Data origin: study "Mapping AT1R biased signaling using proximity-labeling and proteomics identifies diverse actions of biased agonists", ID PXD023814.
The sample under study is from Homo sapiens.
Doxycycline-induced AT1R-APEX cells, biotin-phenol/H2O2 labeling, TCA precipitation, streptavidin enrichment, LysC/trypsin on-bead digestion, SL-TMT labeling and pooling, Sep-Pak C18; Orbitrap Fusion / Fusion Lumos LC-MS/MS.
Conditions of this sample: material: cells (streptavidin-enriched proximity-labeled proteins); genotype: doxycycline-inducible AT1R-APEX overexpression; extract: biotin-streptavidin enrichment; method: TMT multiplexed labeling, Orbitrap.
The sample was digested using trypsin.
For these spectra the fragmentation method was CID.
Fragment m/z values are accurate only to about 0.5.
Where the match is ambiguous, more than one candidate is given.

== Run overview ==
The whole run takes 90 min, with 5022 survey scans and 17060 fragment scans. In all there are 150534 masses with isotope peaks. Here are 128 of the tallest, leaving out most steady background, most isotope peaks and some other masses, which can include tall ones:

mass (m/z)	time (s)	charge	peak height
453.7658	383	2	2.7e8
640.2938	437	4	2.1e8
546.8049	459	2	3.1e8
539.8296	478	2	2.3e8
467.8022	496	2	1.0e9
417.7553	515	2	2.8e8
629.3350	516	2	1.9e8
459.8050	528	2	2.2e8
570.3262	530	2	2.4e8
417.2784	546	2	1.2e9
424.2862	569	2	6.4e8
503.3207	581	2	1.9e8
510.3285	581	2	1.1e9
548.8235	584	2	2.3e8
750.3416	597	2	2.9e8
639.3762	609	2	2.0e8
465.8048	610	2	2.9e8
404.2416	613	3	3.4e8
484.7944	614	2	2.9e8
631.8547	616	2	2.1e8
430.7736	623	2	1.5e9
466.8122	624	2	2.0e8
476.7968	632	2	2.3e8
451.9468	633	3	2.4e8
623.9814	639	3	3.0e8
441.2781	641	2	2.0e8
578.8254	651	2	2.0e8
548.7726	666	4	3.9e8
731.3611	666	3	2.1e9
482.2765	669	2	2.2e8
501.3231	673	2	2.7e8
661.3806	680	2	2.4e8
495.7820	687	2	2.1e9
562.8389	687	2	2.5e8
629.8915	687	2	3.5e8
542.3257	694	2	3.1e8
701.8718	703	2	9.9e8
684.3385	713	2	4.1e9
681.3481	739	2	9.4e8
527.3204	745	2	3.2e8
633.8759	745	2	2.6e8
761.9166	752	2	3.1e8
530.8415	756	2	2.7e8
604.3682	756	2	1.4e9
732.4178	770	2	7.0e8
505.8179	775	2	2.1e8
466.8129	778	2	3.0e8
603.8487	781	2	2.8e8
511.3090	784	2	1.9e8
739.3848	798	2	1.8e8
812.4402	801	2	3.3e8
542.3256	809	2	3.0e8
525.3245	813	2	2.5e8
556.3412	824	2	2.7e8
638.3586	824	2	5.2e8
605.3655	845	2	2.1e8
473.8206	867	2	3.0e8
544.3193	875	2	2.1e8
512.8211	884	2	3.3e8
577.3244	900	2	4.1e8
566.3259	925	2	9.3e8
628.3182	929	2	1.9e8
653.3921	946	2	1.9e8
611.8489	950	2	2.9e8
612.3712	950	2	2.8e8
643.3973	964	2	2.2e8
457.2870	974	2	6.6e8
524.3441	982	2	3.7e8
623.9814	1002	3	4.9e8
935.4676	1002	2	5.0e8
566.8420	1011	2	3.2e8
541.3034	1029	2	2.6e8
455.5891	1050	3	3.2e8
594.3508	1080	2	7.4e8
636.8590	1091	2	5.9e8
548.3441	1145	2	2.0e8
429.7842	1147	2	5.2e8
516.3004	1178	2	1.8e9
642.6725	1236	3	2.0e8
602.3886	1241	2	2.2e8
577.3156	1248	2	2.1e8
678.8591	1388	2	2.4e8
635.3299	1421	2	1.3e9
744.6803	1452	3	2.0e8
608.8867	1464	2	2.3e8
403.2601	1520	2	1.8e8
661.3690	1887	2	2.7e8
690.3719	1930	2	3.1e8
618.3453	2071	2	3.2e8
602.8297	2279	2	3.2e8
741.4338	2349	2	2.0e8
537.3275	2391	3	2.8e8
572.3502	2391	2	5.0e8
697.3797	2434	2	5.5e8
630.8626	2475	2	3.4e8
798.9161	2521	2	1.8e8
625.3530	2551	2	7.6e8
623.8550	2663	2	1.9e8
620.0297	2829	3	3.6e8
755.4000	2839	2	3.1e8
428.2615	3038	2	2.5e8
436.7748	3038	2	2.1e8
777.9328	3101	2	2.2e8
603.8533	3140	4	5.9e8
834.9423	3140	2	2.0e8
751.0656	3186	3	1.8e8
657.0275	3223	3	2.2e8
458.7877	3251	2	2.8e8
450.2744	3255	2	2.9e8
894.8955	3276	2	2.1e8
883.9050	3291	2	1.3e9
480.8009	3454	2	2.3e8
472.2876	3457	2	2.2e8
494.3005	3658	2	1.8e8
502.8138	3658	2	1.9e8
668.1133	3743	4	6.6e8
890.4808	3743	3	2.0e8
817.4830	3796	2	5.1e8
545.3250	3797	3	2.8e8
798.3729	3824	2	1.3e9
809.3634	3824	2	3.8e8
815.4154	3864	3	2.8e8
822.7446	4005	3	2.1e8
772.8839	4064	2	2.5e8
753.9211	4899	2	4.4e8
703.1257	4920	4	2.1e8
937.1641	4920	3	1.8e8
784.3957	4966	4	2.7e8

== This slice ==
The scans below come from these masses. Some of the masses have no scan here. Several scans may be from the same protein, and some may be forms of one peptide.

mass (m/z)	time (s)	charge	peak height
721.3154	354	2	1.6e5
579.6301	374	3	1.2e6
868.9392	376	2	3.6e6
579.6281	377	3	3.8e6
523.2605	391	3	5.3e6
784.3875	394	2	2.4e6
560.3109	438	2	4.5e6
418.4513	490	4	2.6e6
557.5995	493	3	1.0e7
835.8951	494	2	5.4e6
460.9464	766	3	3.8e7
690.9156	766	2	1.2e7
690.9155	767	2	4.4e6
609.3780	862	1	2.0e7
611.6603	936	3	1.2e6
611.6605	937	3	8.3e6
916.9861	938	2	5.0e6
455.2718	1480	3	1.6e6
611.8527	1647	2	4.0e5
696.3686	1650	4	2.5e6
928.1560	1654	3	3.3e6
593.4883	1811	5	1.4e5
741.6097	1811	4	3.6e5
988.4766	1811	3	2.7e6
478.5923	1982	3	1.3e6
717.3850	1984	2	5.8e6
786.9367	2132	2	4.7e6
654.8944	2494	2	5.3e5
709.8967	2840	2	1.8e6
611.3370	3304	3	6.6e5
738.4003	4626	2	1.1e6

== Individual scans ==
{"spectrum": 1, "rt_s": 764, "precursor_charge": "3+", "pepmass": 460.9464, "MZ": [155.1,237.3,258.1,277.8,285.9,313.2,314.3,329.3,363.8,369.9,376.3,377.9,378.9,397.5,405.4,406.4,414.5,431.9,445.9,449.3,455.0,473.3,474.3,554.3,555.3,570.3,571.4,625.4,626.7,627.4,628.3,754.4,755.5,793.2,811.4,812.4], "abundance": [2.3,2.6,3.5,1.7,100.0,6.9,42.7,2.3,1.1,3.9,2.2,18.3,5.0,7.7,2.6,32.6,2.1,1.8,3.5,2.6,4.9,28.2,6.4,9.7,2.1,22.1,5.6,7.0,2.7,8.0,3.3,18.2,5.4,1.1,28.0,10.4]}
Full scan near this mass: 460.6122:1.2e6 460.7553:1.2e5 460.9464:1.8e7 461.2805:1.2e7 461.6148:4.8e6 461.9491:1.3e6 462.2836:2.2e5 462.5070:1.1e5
Ions assigned: 237.3 is y2^2+, 285.9 is y3^2+, 313.2 is b4^2+, 314.3 is y4^2+, 329.3 is b1, 376.3 is y1, 377.9 is b5^2+, 406.4 is b6^2+, 414.5 is y6^2+, 445.9 is b7-H2O^2+, 473.3 is y2, 474.3 is y2 isotope, 554.3 is b3, 555.3 is b3 isotope, 570.3 is y3, 571.4 is y3 isotope, 625.4 is b4, 627.4 is y4, 628.3 is y4 isotope, 754.4 is b5, 755.5 is b5 isotope, 811.4 is b6, 812.4 is b6 isotope
Rank 1: [+229.1629]-VPQAEGPPK[+229.1629] (very high)
Source protein: Protein scribble homolog (SCRIB, Q14160)

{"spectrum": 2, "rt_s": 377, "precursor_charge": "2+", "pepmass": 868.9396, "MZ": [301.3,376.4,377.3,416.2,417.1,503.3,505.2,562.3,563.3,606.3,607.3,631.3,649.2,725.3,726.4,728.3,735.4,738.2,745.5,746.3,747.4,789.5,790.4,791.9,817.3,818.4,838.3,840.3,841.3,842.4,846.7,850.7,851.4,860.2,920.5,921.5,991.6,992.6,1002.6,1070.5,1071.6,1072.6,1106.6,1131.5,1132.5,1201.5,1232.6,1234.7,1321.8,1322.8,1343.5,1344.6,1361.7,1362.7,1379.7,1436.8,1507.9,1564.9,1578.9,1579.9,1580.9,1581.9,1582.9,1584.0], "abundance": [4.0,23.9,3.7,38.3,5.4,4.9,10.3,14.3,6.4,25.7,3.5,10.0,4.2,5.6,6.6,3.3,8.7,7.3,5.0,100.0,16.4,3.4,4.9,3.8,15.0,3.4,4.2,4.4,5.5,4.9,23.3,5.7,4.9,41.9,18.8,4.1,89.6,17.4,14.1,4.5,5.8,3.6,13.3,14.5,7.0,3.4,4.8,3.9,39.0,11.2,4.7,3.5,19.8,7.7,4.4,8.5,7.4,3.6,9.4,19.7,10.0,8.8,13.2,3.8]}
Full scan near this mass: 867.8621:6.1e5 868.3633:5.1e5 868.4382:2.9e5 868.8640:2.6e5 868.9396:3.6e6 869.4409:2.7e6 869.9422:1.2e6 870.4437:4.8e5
Ions assigned: 301.3 is b1, 376.4 is y1, 377.3 is y1 isotope, 416.2 is b2, 417.1 is b2 isotope, 503.3 is b3, 505.2 is y2, 606.3 is y3, 607.3 is y3 isotope, 631.3 is b4, 728.3 is b5-H2O, 735.4 is y4, 746.3 is b5, 747.4 is b5 isotope, 789.5 is a6, 817.3 is b6, 818.4 is b6 isotope, 860.2 is prec-H2O^2+, 920.5 is y6, 921.5 is y6 isotope, 991.6 is y7, 992.6 is y7 isotope, 1002.6 is b8, 1106.6 is y8, 1131.5 is b9, 1132.5 is b9 isotope, 1232.6 is b10, 1234.7 is y9, 1321.8 is y10, 1322.8 is y10 isotope, 1343.5 is b11-H2O, 1361.7 is b11, 1362.7 is b11 isotope, 1436.8 is y11
Rank 1: [+229.1629]-ADSQDAGQETEK[+229.1629] (very high)
Source protein: A-kinase anchor protein 12 (AKAP12, Q02952)

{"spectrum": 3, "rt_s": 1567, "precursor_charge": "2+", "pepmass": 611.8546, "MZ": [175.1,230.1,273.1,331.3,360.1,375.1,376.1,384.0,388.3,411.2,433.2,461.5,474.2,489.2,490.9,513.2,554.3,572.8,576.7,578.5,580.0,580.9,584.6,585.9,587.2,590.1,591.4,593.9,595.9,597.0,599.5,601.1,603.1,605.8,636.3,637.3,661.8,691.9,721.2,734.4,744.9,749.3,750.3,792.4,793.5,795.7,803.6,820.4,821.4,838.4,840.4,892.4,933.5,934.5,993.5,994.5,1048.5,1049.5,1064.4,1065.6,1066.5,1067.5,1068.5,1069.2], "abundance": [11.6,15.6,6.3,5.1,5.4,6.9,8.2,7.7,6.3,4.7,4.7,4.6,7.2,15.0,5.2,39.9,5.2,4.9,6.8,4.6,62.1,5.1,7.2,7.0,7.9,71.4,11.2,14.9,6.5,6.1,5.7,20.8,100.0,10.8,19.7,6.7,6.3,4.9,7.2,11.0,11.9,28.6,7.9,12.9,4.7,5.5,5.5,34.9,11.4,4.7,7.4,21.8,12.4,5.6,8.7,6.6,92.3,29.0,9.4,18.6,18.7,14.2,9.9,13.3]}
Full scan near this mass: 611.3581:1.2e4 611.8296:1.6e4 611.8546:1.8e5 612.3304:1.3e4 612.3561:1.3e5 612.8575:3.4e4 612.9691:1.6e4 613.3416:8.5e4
Ions assigned: 175.1 is y1, 273.1 is y2-NH3, 331.3 is b1, 360.1 is a2, 388.3 is b2, 474.2 is y4, 489.2 is b3, 603.1 is prec-H2O^2+, 636.3 is b4, 637.3 is b4 isotope, 734.4 is y6, 749.3 is b5, 750.3 is b5 isotope, 792.4 is a6, 820.4 is b6, 821.4 is b6 isotope, 892.4 is y8, 933.5 is b7, 934.5 is b7 isotope, 1048.5 is b8, 1049.5 is b8 isotope
Rank 1: [+229.1629]-TGTFIALDR (high); [+229.1629]-TGTFIAIDR (very low)
I/L variants: identical fragment masses.
Source protein: Receptor-type tyrosine-protein phosphatase beta (PTPRB, P23467) (or a close relative)

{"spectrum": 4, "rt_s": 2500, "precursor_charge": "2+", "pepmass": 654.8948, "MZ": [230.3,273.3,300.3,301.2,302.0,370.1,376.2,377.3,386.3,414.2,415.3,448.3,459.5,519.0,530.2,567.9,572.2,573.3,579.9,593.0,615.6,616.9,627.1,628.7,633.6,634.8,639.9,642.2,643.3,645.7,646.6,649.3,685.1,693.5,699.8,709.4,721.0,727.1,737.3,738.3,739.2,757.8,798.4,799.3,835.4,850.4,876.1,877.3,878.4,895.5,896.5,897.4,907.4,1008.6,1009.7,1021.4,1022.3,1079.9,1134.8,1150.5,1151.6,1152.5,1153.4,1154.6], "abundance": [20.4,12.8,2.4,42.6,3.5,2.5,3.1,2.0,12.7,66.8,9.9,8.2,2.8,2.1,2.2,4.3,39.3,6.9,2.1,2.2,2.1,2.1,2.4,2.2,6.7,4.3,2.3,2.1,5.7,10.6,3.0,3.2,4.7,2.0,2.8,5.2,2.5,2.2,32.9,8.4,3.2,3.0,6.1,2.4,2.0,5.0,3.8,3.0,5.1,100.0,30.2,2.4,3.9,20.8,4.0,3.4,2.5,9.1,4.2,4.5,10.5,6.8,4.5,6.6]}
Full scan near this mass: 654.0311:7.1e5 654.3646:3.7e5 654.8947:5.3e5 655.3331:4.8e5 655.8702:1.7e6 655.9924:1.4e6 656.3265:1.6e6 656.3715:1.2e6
Ions assigned: 273.3 is a1, 301.2 is b1, 386.3 is a2, 414.2 is b2, 415.3 is b2 isotope, 448.3 is y8^2+, 572.2 is y5, 573.3 is y5 isotope, 645.7 is prec-H2O^2+, 709.4 is a5, 737.3 is b5, 738.3 is b5 isotope, 798.4 is y7, 799.3 is y7 isotope, 850.4 is b6, 878.4 is y8-NH3, 895.5 is y8, 896.5 is y8 isotope, 907.4 is b7, 1008.6 is y9, 1009.7 is y9 isotope, 1021.4 is b8, 1022.3 is b8 isotope
Rank 1: [+229.1629]-ALPPELGNLR (very high)
Source protein: Protein scribble homolog (SCRIB, Q14160)

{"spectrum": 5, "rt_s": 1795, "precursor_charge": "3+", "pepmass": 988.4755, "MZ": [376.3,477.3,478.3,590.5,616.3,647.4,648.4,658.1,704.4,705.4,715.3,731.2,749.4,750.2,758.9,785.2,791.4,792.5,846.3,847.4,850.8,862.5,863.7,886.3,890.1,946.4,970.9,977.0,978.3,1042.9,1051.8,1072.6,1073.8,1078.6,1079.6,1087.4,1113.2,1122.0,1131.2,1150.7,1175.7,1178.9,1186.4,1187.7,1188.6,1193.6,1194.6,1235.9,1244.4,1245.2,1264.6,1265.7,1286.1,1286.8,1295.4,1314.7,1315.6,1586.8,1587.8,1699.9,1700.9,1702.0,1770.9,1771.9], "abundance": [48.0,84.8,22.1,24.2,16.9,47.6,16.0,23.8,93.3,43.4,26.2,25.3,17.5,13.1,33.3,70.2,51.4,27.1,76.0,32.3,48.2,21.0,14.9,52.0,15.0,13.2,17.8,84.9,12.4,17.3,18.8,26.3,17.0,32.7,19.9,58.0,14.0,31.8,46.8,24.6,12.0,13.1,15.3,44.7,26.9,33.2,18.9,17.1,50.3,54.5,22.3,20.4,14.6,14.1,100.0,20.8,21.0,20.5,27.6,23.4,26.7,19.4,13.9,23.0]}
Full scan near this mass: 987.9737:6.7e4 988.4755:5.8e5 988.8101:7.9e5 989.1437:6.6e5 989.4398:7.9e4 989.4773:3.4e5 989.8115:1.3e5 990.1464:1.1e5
Ions assigned: 376.3 is y1, 477.3 is y2, 478.3 is y2 isotope, 590.5 is y3, 616.3 is b4, 647.4 is y4, 648.4 is y4 isotope, 704.4 is y5, 705.4 is y5 isotope, 731.2 is b5, 749.4 is b12-H2O^2+, 791.4 is y6, 792.5 is y6 isotope, 846.3 is b6, 847.4 is b6 isotope, 850.8 is b14^2+, 862.5 is y7, 863.7 is y7 isotope, 886.3 is b15^2+, 946.4 is y17^2+, 1051.8 is b18^2+, 1072.6 is b8, 1078.6 is y9, 1079.6 is y9 isotope, 1087.4 is b19^2+, 1175.7 is y10-H2O, 1186.4 is b9, 1187.7 is b22^2+, 1193.6 is y10, 1194.6 is y10 isotope, 1244.4 is b23^2+, 1264.6 is y11, 1265.7 is y11 isotope, 1314.7 is b10, 1315.6 is b10 isotope, 1586.8 is b13, 1770.9 is b15
Rank 1: [+229.1629]-GDDVDDPENQNSALADTDASGGLTK[+229.1629] (very high)
Source protein: A-kinase anchor protein 12 (AKAP12, Q02952)

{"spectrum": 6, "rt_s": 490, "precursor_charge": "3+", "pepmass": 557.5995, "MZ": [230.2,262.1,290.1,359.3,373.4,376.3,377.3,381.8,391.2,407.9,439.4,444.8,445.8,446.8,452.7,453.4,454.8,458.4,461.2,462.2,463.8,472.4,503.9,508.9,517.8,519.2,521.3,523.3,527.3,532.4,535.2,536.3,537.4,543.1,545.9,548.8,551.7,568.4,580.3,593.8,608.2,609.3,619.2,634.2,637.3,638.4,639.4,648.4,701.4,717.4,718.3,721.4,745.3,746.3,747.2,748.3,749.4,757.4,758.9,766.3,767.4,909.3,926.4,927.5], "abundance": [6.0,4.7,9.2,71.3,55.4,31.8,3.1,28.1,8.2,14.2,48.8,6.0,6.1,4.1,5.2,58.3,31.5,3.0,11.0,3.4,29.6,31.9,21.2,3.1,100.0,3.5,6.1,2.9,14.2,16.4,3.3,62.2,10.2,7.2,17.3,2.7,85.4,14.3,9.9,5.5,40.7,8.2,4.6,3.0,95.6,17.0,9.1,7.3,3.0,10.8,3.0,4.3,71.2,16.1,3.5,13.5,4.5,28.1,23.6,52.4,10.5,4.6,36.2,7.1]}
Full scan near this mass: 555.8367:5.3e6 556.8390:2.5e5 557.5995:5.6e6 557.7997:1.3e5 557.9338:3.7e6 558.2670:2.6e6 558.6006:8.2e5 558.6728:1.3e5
Ions assigned: 373.4 is b4^2+, 376.3 is y1, 377.3 is y1 isotope, 453.4 is b5^2+, 461.2 is b2, 462.2 is b2 isotope, 463.8 is y5^2+, 517.8 is b6^2+, 532.4 is y6^2+, 536.3 is y2, 537.4 is y2 isotope, 551.7 is prec-H2O^3+, 568.4 is b7^2+, 580.3 is a3, 608.2 is b3, 609.3 is b3 isotope, 637.3 is y3, 638.4 is y3 isotope, 648.4 is b8^2+, 745.3 is b4, 746.3 is b4 isotope, 766.3 is y4, 767.4 is y4 isotope, 926.4 is y5, 927.5 is y5 isotope
Rank 1: [+229.1629]-AC[+57.0215]FHC[+57.0215]ETC[+57.0215]K[+229.1629] (very high)
Source protein: LIM and SH3 domain protein 1 (LASP1, Q14847)

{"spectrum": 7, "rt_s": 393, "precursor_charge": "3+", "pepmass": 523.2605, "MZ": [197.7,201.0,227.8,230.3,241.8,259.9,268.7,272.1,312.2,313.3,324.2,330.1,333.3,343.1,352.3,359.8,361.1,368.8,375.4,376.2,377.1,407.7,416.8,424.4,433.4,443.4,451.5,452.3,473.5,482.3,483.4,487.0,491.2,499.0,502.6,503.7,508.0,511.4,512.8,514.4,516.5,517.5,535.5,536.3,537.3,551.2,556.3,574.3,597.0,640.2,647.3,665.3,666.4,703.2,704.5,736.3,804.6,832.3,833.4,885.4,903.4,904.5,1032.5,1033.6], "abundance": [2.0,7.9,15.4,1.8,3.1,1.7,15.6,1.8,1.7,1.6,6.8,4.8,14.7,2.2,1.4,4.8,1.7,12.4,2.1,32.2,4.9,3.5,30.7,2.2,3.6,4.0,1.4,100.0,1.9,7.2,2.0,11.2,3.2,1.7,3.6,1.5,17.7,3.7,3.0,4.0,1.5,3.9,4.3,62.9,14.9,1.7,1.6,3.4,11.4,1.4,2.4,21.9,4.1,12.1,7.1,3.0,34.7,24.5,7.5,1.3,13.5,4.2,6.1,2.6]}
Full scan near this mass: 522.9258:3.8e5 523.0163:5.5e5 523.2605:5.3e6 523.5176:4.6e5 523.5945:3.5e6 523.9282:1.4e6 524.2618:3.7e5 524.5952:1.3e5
Ions assigned: 268.7 is y2^2+, 333.3 is y3^2+, 343.1 is b5-H2O^2+, 368.8 is y4^2+, 376.2 is y1, 377.1 is y1 isotope, 407.7 is b6-H2O^2+, 416.8 is b6^2+, 433.4 is y5^2+, 452.3 is b7^2+, 536.3 is y2, 537.3 is y2 isotope, 574.3 is b4, 597.0 is b9^2+, 647.3 is y3-H2O, 665.3 is y3, 666.4 is y3 isotope, 703.2 is b5, 736.3 is y4, 832.3 is b6, 833.4 is b6 isotope, 903.4 is b7, 904.5 is b7 isotope, 1032.5 is b8, 1033.6 is b8 isotope
Rank 1: [+229.1629]-GEGTEEAEC[+57.0215]K[+229.1629] (very high)
Source protein: A-kinase anchor protein 12 (AKAP12, Q02952)

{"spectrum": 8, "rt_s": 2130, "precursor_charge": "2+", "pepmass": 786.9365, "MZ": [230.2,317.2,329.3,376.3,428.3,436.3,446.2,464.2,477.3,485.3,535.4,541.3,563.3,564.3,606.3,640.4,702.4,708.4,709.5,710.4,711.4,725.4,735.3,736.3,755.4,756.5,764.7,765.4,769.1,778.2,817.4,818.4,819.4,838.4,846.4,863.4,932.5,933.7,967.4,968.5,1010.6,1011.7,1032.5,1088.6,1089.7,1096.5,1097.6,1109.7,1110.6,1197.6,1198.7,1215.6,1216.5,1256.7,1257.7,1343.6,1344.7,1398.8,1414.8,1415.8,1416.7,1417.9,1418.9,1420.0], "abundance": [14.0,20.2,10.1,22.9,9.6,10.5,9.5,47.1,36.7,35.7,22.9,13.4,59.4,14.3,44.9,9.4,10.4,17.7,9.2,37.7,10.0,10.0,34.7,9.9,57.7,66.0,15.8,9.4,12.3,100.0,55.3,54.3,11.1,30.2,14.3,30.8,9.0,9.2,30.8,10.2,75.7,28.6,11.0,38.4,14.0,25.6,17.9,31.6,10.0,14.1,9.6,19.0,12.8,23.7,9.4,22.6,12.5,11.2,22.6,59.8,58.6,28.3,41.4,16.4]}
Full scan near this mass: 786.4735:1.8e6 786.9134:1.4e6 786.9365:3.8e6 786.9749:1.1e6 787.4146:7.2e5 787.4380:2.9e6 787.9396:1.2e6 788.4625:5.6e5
Ions assigned: 317.2 is b1, 376.3 is y1, 436.3 is a2, 446.2 is b2-H2O, 464.2 is b2, 477.3 is y2, 535.4 is a3, 563.3 is b3, 564.3 is b3 isotope, 606.3 is y3, 710.4 is b4, 711.4 is b4 isotope, 735.3 is y4, 736.3 is y4 isotope, 778.2 is prec-H2O^2+, 838.4 is b5, 846.4 is y5-NH3, 863.4 is y5, 967.4 is b6, 968.5 is b6 isotope, 1010.6 is y6, 1011.7 is y6 isotope, 1096.5 is b7, 1097.6 is b7 isotope, 1109.7 is y7, 1110.6 is y7 isotope, 1197.6 is b8, 1198.7 is b8 isotope, 1256.7 is y8, 1257.7 is y8 isotope
Rank 1: [+229.1629]-SFVFQEETK[+229.1629] (very high)
Source protein: A-kinase anchor protein 12 (AKAP12, Q02952)

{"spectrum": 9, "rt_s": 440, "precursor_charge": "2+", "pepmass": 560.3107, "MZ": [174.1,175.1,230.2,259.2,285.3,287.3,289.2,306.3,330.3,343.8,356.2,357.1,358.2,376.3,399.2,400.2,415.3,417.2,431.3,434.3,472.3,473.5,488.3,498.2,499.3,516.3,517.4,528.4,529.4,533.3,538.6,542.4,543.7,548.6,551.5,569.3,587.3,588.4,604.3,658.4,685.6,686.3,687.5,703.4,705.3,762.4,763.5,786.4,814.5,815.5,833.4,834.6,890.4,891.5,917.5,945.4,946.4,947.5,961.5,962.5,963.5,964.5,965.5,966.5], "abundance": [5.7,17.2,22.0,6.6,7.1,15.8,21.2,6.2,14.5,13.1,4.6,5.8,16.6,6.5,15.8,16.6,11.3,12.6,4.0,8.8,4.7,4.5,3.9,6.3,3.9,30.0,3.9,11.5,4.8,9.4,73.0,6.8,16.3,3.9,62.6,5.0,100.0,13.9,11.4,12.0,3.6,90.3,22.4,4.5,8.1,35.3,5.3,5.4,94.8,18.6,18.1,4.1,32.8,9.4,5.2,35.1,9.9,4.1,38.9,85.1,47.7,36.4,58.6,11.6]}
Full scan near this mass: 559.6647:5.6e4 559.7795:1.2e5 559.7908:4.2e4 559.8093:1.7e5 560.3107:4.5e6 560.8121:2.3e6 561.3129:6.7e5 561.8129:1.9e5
Ions assigned: 175.1 is y1, 259.2 is a1, 287.3 is b1, 306.3 is y2, 330.3 is a2, 358.2 is b2, 415.3 is b3, 417.2 is y3-NH3 or y8^2+, 434.3 is y3, 488.3 is a4, 498.2 is b4-H2O, 516.3 is b4, 517.4 is b4 isotope, 533.3 is y4, 551.5 is prec-H2O^2+, 569.3 is b5-H2O, 587.3 is b5, 588.4 is b5 isotope, 604.3 is y5, 658.4 is a6, 686.3 is b6, 687.5 is b6 isotope, 705.3 is y6, 762.4 is y7, 763.5 is y7 isotope, 786.4 is a7, 814.5 is b7, 815.5 is b7 isotope, 833.4 is y8, 834.6 is y8 isotope, 917.5 is a8, 945.4 is b8, 946.4 is b8 isotope
Rank 1: [+229.1629]-GAGTAVQMR (very high)
Source protein: Protein scribble homolog (SCRIB, Q14160)

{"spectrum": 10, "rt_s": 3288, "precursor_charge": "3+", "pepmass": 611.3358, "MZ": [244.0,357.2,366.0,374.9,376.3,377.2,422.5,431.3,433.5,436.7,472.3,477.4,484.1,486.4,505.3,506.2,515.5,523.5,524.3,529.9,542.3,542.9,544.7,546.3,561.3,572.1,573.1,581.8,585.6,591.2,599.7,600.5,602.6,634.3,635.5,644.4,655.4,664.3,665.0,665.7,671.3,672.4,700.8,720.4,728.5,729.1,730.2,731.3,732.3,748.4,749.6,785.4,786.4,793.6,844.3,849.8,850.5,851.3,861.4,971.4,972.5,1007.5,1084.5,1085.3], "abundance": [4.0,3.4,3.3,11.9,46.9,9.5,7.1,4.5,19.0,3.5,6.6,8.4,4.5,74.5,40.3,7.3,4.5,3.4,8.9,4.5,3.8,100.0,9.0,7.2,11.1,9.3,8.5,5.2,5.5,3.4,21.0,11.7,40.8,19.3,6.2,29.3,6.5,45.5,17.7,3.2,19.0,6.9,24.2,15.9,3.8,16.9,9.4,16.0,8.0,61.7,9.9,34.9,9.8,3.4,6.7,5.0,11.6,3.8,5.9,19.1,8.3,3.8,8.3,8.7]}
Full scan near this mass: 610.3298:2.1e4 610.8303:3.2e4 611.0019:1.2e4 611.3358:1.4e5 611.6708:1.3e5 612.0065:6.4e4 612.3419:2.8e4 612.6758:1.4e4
Ions assigned: 374.9 is y4^2+, 376.3 is y1, 377.2 is y1 isotope, 431.3 is y5^2+, 477.4 is b6-H2O^2+, 486.4 is b6^2+, 505.3 is y2, 506.2 is y2 isotope, 524.3 is y6^2+, 542.9 is b7^2+, 572.1 is b3 or y7-H2O^2+, 599.7 is b8^2+, 634.3 is y3, 655.4 is b9-H2O^2+, 664.3 is b9^2+, 671.3 is b4, 672.4 is b4 isotope, 729.1 is b10^2+ or y10-H2O^2+, 731.3 is y4-NH3, 732.3 is y4-NH3 isotope, 748.4 is y4, 785.4 is b5, 786.4 is b5 isotope, 861.4 is y5, 971.4 is b6, 972.5 is b6 isotope, 1084.5 is b7
Rank 1: [+229.1629]-QDVVNWLNEEK[+229.1629] (very high)
Source protein: Serine/threonine-protein phosphatase 6 regulatory subunit 1 (PPP6R1, Q9UPN7)

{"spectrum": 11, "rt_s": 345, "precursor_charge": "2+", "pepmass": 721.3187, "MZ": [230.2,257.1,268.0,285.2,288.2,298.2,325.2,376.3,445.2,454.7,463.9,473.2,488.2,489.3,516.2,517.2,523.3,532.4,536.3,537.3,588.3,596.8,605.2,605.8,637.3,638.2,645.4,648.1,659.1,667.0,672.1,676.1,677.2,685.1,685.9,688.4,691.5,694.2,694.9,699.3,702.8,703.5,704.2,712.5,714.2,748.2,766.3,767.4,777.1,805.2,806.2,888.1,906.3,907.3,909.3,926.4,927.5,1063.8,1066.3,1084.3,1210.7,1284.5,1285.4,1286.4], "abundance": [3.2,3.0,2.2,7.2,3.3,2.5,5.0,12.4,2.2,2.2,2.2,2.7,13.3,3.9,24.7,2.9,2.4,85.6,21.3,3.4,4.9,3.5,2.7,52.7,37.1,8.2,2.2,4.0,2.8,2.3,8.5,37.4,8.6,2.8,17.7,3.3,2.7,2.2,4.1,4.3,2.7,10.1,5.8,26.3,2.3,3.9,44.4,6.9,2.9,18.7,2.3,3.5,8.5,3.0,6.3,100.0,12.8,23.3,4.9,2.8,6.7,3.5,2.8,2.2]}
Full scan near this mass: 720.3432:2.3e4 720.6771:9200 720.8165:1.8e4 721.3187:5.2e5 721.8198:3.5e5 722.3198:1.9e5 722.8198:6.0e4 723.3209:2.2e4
Against scan 6, the neutral mass is about 229.15 Da lighter. Shared peaks include that scan's y1, y2, y3, y4, y5, y5^2+ and y6^2+. Moved by the same mass: scan 6's b4 to 516.2.
Ions assigned: 376.3 is y1, 463.9 is y5^2+, 488.2 is a4, 516.2 is b4, 517.2 is b4 isotope, 532.4 is y6^2+, 536.3 is y2, 537.3 is y2 isotope, 605.8 is y7^2+, 637.3 is y3, 638.2 is y3 isotope, 676.1 is b5, 677.2 is b5 isotope, 685.9 is y8^2+, 712.5 is prec-H2O^2+, 766.3 is y4, 767.4 is y4 isotope, 805.2 is b6, 806.2 is b6 isotope, 906.3 is b7, 907.3 is b7 isotope, 926.4 is y5, 927.5 is y5 isotope, 1066.3 is b8, 1210.7 is y7
Rank 1: AC[+57.0215]FHC[+57.0215]ETC[+57.0215]K[+229.1629] (high)
Source protein: LIM and SH3 domain protein 1 (LASP1, Q14847)

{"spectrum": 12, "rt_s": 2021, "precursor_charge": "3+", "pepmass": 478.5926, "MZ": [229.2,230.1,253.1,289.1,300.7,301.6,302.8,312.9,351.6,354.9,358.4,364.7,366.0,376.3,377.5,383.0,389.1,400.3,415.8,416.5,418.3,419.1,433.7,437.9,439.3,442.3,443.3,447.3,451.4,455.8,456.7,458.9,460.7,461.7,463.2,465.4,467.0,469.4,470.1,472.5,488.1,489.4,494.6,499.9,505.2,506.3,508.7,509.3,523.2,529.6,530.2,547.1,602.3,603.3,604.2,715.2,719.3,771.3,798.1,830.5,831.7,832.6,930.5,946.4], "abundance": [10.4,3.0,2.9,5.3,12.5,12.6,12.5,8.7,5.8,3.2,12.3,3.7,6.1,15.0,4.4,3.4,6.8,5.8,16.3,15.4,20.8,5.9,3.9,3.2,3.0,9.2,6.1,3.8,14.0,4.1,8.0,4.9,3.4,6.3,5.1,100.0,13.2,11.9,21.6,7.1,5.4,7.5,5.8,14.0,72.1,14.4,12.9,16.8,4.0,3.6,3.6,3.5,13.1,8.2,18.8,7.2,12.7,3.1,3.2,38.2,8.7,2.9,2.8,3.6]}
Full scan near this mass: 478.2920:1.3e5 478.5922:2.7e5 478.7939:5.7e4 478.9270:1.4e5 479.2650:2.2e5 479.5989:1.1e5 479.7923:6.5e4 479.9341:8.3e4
Ions assigned: 253.1 is y4^2+, 289.1 is y2, 302.8 is y5^2+, 358.4 is b4^2+, 400.3 is y3-H2O, 415.8 is b5^2+, 418.3 is y3, 419.1 is y3 isotope, 442.3 is b2, 465.4 is b6^2+, 499.9 is b7-H2O^2+, 505.2 is y4, 506.3 is y4 isotope, 508.7 is b7^2+, 602.3 is b3, 604.2 is y5, 719.3 is y6, 830.5 is b5, 831.7 is b5 isotope
Rank 1: [+229.1629]-LVC[+57.0215]LDVSENR (very high)
Source protein: Protein scribble homolog (SCRIB, Q14160)

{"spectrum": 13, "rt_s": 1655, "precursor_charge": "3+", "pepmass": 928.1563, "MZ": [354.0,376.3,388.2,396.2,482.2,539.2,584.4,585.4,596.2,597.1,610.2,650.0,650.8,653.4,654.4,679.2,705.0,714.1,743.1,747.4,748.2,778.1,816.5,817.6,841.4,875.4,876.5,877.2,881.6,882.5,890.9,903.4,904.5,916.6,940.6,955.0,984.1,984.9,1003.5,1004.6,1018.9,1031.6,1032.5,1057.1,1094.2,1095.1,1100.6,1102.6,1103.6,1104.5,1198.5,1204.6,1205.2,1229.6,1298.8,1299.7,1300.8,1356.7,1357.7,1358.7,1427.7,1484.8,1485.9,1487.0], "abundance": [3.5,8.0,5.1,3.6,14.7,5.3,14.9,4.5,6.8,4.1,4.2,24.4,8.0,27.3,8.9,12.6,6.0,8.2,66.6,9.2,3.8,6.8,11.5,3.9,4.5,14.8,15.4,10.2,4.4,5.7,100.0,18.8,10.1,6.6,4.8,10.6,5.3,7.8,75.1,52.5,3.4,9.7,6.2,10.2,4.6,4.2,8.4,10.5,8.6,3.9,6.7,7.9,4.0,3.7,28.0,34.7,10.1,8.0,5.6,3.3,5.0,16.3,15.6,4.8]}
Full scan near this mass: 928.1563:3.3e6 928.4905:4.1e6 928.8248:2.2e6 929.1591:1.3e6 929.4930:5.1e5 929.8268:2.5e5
Ions assigned: 376.3 is y1, 388.2 is b2, 539.2 is y2, 584.4 is b4, 585.4 is b4 isotope, 596.2 is y3, 650.0 is y10^2+, 653.4 is y4, 654.4 is y4 isotope, 679.2 is b10^2+, 714.1 is y11^2+, 743.1 is b11^2+, 747.4 is b5, 748.2 is b5 isotope, 778.1 is y12^2+, 816.5 is y5, 817.6 is y5 isotope, 875.4 is b6, 876.5 is b14^2+, 881.6 is y14-H2O^2+, 890.9 is y14^2+, 903.4 is y6, 904.5 is y6 isotope, 940.6 is b15^2+, 955.0 is y15^2+, 984.1 is b16^2+, 1003.5 is b7, 1004.6 is b7 isotope, 1018.9 is y16^2+, 1031.6 is y7, 1032.5 is y7 isotope, 1094.2 is b18^2+, 1100.6 is b8, 1102.6 is y8, 1103.6 is y8 isotope, 1198.5 is y19^2+, 1298.8 is y10, 1356.7 is b10, 1357.7 is b10 isotope, 1484.8 is b11, 1485.9 is b11 isotope
Rank 1: [+229.1629]-SAPVYQQPQQQPVAQSYGGYK[+229.1629] (very high)
Source protein: LIM and SH3 domain protein 1 (LASP1, Q14847)

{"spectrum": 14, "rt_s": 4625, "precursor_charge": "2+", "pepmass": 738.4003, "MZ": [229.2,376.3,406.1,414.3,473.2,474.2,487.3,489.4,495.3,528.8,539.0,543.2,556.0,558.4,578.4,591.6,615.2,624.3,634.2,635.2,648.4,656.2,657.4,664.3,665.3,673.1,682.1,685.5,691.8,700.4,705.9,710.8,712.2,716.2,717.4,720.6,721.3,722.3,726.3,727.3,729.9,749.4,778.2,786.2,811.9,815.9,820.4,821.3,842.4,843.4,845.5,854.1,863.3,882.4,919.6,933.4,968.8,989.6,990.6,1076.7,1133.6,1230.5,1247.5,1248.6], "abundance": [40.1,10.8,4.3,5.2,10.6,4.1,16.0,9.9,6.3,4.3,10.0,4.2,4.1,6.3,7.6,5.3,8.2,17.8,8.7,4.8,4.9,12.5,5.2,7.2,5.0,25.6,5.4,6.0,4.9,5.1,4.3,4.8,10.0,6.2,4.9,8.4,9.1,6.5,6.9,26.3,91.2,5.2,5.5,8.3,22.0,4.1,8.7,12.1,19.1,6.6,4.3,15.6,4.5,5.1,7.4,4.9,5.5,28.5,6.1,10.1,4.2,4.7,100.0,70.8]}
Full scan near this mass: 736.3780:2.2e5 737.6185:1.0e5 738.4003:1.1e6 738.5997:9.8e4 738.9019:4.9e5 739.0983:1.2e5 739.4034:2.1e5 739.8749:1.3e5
Ions assigned: 229.2 is y2, 414.3 is b2, 487.3 is y5, 543.2 is b3, 634.2 is y6, 656.2 is b4, 657.4 is b4 isotope, 727.3 is b5, 749.4 is y7, 820.4 is y8, 842.4 is b6, 843.4 is b6 isotope, 933.4 is y9, 989.6 is b7, 990.6 is b7 isotope, 1076.7 is b8, 1133.6 is b9, 1230.5 is b10-NH3, 1247.5 is b10, 1248.6 is b10 isotope
Rank 1: [+229.1629]-ALEIADFSGNPL (very high)
Source protein: Protein scribble homolog (SCRIB, Q14160)

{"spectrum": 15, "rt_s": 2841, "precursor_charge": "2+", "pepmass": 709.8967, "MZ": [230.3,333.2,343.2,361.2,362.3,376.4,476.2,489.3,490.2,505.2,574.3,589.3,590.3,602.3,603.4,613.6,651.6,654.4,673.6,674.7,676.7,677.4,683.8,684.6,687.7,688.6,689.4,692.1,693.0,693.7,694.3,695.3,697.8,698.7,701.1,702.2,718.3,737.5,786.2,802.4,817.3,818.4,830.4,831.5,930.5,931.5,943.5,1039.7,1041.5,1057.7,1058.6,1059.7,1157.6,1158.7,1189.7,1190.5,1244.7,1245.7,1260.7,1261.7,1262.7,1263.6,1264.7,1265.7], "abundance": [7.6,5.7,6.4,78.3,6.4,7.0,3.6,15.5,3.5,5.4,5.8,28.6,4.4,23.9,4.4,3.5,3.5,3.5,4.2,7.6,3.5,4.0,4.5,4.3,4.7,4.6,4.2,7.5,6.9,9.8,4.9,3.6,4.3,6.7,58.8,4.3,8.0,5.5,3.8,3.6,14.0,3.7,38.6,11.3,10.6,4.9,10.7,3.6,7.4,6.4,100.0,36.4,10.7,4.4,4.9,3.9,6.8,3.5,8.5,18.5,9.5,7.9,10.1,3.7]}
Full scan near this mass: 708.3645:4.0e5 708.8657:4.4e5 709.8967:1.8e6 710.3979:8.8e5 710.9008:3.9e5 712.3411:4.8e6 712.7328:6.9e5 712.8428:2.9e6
Ions assigned: 333.2 is a1, 343.2 is y3-H2O, 361.2 is y3, 362.3 is y3 isotope, 476.2 is y4, 489.3 is b2, 490.2 is b2 isotope, 574.3 is a3, 589.3 is y5, 590.3 is y5 isotope, 602.3 is b3, 603.4 is b3 isotope, 701.1 is prec-H2O^2+, 718.3 is y6, 817.3 is y7, 818.4 is y7 isotope, 830.4 is b5, 831.5 is b5 isotope, 930.5 is y8, 931.5 is y8 isotope, 943.5 is b6, 1058.6 is y9, 1059.7 is y9 isotope, 1157.6 is b8, 1158.7 is b8 isotope, 1244.7 is b9, 1245.7 is b9 isotope
Rank 1: [+229.1629]-MQLVELDVSR (very high)
Source protein: Protein scribble homolog (SCRIB, Q14160) (or a close relative)

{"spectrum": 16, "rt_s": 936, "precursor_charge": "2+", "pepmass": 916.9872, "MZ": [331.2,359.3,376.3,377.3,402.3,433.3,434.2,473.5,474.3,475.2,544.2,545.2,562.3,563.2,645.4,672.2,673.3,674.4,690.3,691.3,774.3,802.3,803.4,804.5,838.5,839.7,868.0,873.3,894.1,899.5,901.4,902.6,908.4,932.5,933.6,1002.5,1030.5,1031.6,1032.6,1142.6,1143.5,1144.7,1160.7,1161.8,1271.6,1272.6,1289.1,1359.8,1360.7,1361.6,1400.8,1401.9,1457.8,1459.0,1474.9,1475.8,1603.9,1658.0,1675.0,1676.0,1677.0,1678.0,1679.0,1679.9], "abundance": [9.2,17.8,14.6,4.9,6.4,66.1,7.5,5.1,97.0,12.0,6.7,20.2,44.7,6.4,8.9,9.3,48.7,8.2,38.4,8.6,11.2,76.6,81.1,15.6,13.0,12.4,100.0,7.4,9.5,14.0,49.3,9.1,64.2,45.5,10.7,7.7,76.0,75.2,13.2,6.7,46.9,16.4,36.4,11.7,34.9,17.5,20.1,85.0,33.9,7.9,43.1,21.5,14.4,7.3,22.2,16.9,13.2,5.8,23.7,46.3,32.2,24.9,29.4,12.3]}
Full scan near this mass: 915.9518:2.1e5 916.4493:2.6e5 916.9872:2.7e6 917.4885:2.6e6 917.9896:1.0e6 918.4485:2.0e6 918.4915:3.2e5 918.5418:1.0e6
Ions assigned: 331.2 is a1, 359.3 is b1 or y1-NH3, 376.3 is y1, 377.3 is y1 isotope, 433.3 is y2, 434.2 is y2 isotope, 474.3 is b2, 475.2 is b2 isotope, 544.2 is y3-H2O, 545.2 is b3, 562.3 is y3, 563.2 is y3 isotope, 645.4 is a4, 673.3 is b4, 674.4 is b4 isotope, 690.3 is y4, 691.3 is y4 isotope, 774.3 is a5, 802.3 is b5, 803.4 is y5, 804.5 is y5 isotope, 873.3 is a6, 901.4 is b6, 902.6 is b6 isotope, 908.4 is prec-H2O^2+, 932.5 is y6, 933.6 is y6 isotope, 1002.5 is a7, 1030.5 is b7, 1031.6 is y7, 1032.6 is y7 isotope, 1142.6 is y8-H2O, 1143.5 is b8, 1144.7 is b8 isotope, 1160.7 is y8, 1161.8 is y8 isotope, 1271.6 is b9, 1272.6 is b9 isotope, 1359.8 is y10, 1360.7 is y10 isotope, 1400.8 is b10, 1401.9 is b10 isotope, 1457.8 is b11 or y11-NH3, 1474.9 is y11, 1475.8 is y11 isotope
Rank 1: [+229.1629]-EDAQEVELQEGK[+229.1629] (very high)
Source protein: A-kinase anchor protein 12 (AKAP12, Q02952)

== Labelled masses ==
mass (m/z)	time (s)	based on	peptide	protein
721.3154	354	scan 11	AC[+57.0215]FHC[+57.0215]ETC[+57.0215]K[+229.1629]	LASP1
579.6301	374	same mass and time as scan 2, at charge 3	[+229.1629]-ADSQDAGQETEK[+229.1629]	AKAP12
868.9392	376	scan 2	[+229.1629]-ADSQDAGQETEK[+229.1629]	AKAP12
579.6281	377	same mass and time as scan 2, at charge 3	[+229.1629]-ADSQDAGQETEK[+229.1629]	AKAP12
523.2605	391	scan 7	[+229.1629]-GEGTEEAEC[+57.0215]K[+229.1629]	AKAP12
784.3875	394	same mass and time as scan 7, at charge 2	[+229.1629]-GEGTEEAEC[+57.0215]K[+229.1629]	AKAP12
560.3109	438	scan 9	[+229.1629]-GAGTAVQMR	SCRIB
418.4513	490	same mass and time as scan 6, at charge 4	[+229.1629]-AC[+57.0215]FHC[+57.0215]ETC[+57.0215]K[+229.1629]	LASP1
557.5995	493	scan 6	[+229.1629]-AC[+57.0215]FHC[+57.0215]ETC[+57.0215]K[+229.1629]	LASP1
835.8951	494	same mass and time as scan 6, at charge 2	[+229.1629]-AC[+57.0215]FHC[+57.0215]ETC[+57.0215]K[+229.1629]	LASP1
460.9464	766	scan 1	[+229.1629]-VPQAEGPPK[+229.1629]	SCRIB
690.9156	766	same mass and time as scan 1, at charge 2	[+229.1629]-VPQAEGPPK[+229.1629]	SCRIB
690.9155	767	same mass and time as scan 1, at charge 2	[+229.1629]-VPQAEGPPK[+229.1629]	SCRIB
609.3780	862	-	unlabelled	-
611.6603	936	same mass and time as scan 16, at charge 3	[+229.1629]-EDAQEVELQEGK[+229.1629]	AKAP12
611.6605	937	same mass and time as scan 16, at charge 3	[+229.1629]-EDAQEVELQEGK[+229.1629]	AKAP12
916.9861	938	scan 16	[+229.1629]-EDAQEVELQEGK[+229.1629]	AKAP12
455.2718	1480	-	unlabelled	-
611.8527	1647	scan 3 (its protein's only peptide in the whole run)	[+229.1629]-TGTFIALDR	PTPRB (or a close relative) (rests on one peptide)
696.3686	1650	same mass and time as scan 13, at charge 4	[+229.1629]-SAPVYQQPQQQPVAQSYGGYK[+229.1629]	LASP1
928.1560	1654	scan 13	[+229.1629]-SAPVYQQPQQQPVAQSYGGYK[+229.1629]	LASP1
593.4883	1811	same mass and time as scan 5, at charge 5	[+229.1629]-GDDVDDPENQNSALADTDASGGLTK[+229.1629]	AKAP12
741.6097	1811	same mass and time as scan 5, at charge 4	[+229.1629]-GDDVDDPENQNSALADTDASGGLTK[+229.1629]	AKAP12
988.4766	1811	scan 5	[+229.1629]-GDDVDDPENQNSALADTDASGGLTK[+229.1629]	AKAP12
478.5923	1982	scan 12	[+229.1629]-LVC[+57.0215]LDVSENR	SCRIB
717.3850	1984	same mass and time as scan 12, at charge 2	[+229.1629]-LVC[+57.0215]LDVSENR	SCRIB
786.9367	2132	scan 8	[+229.1629]-SFVFQEETK[+229.1629]	AKAP12
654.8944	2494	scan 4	[+229.1629]-ALPPELGNLR	SCRIB
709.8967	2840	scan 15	[+229.1629]-MQLVELDVSR	SCRIB (or a close relative)
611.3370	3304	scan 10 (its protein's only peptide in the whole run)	[+229.1629]-QDVVNWLNEEK[+229.1629]	PPP6R1 (rests on one peptide)
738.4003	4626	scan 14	[+229.1629]-ALEIADFSGNPL	SCRIB

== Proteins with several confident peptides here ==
- Scans 1, 4, 9, 12, 14 and 15: 6 peptides of Protein scribble homolog (SCRIB, Q14160). These scans cover residues 82-91, 106-117, 211-220, 222-231, 802-810 and 1367-1375 of its 1655 residues. 1 of the peptides could also come from a close relative.
- Scans 2, 5, 7, 8 and 16: 5 peptides of A-kinase anchor protein 12 (AKAP12, Q02952). These scans cover residues 1226-1234, 1306-1315, 1585-1596, 1701-1725 and 1739-1750 of its 1782 residues.
- Scans 6, 11 and 13: 2 peptides of LIM and SH3 domain protein 1 (LASP1, Q14847). These scans cover residues 28-36 and 167-187 of its 261 residues.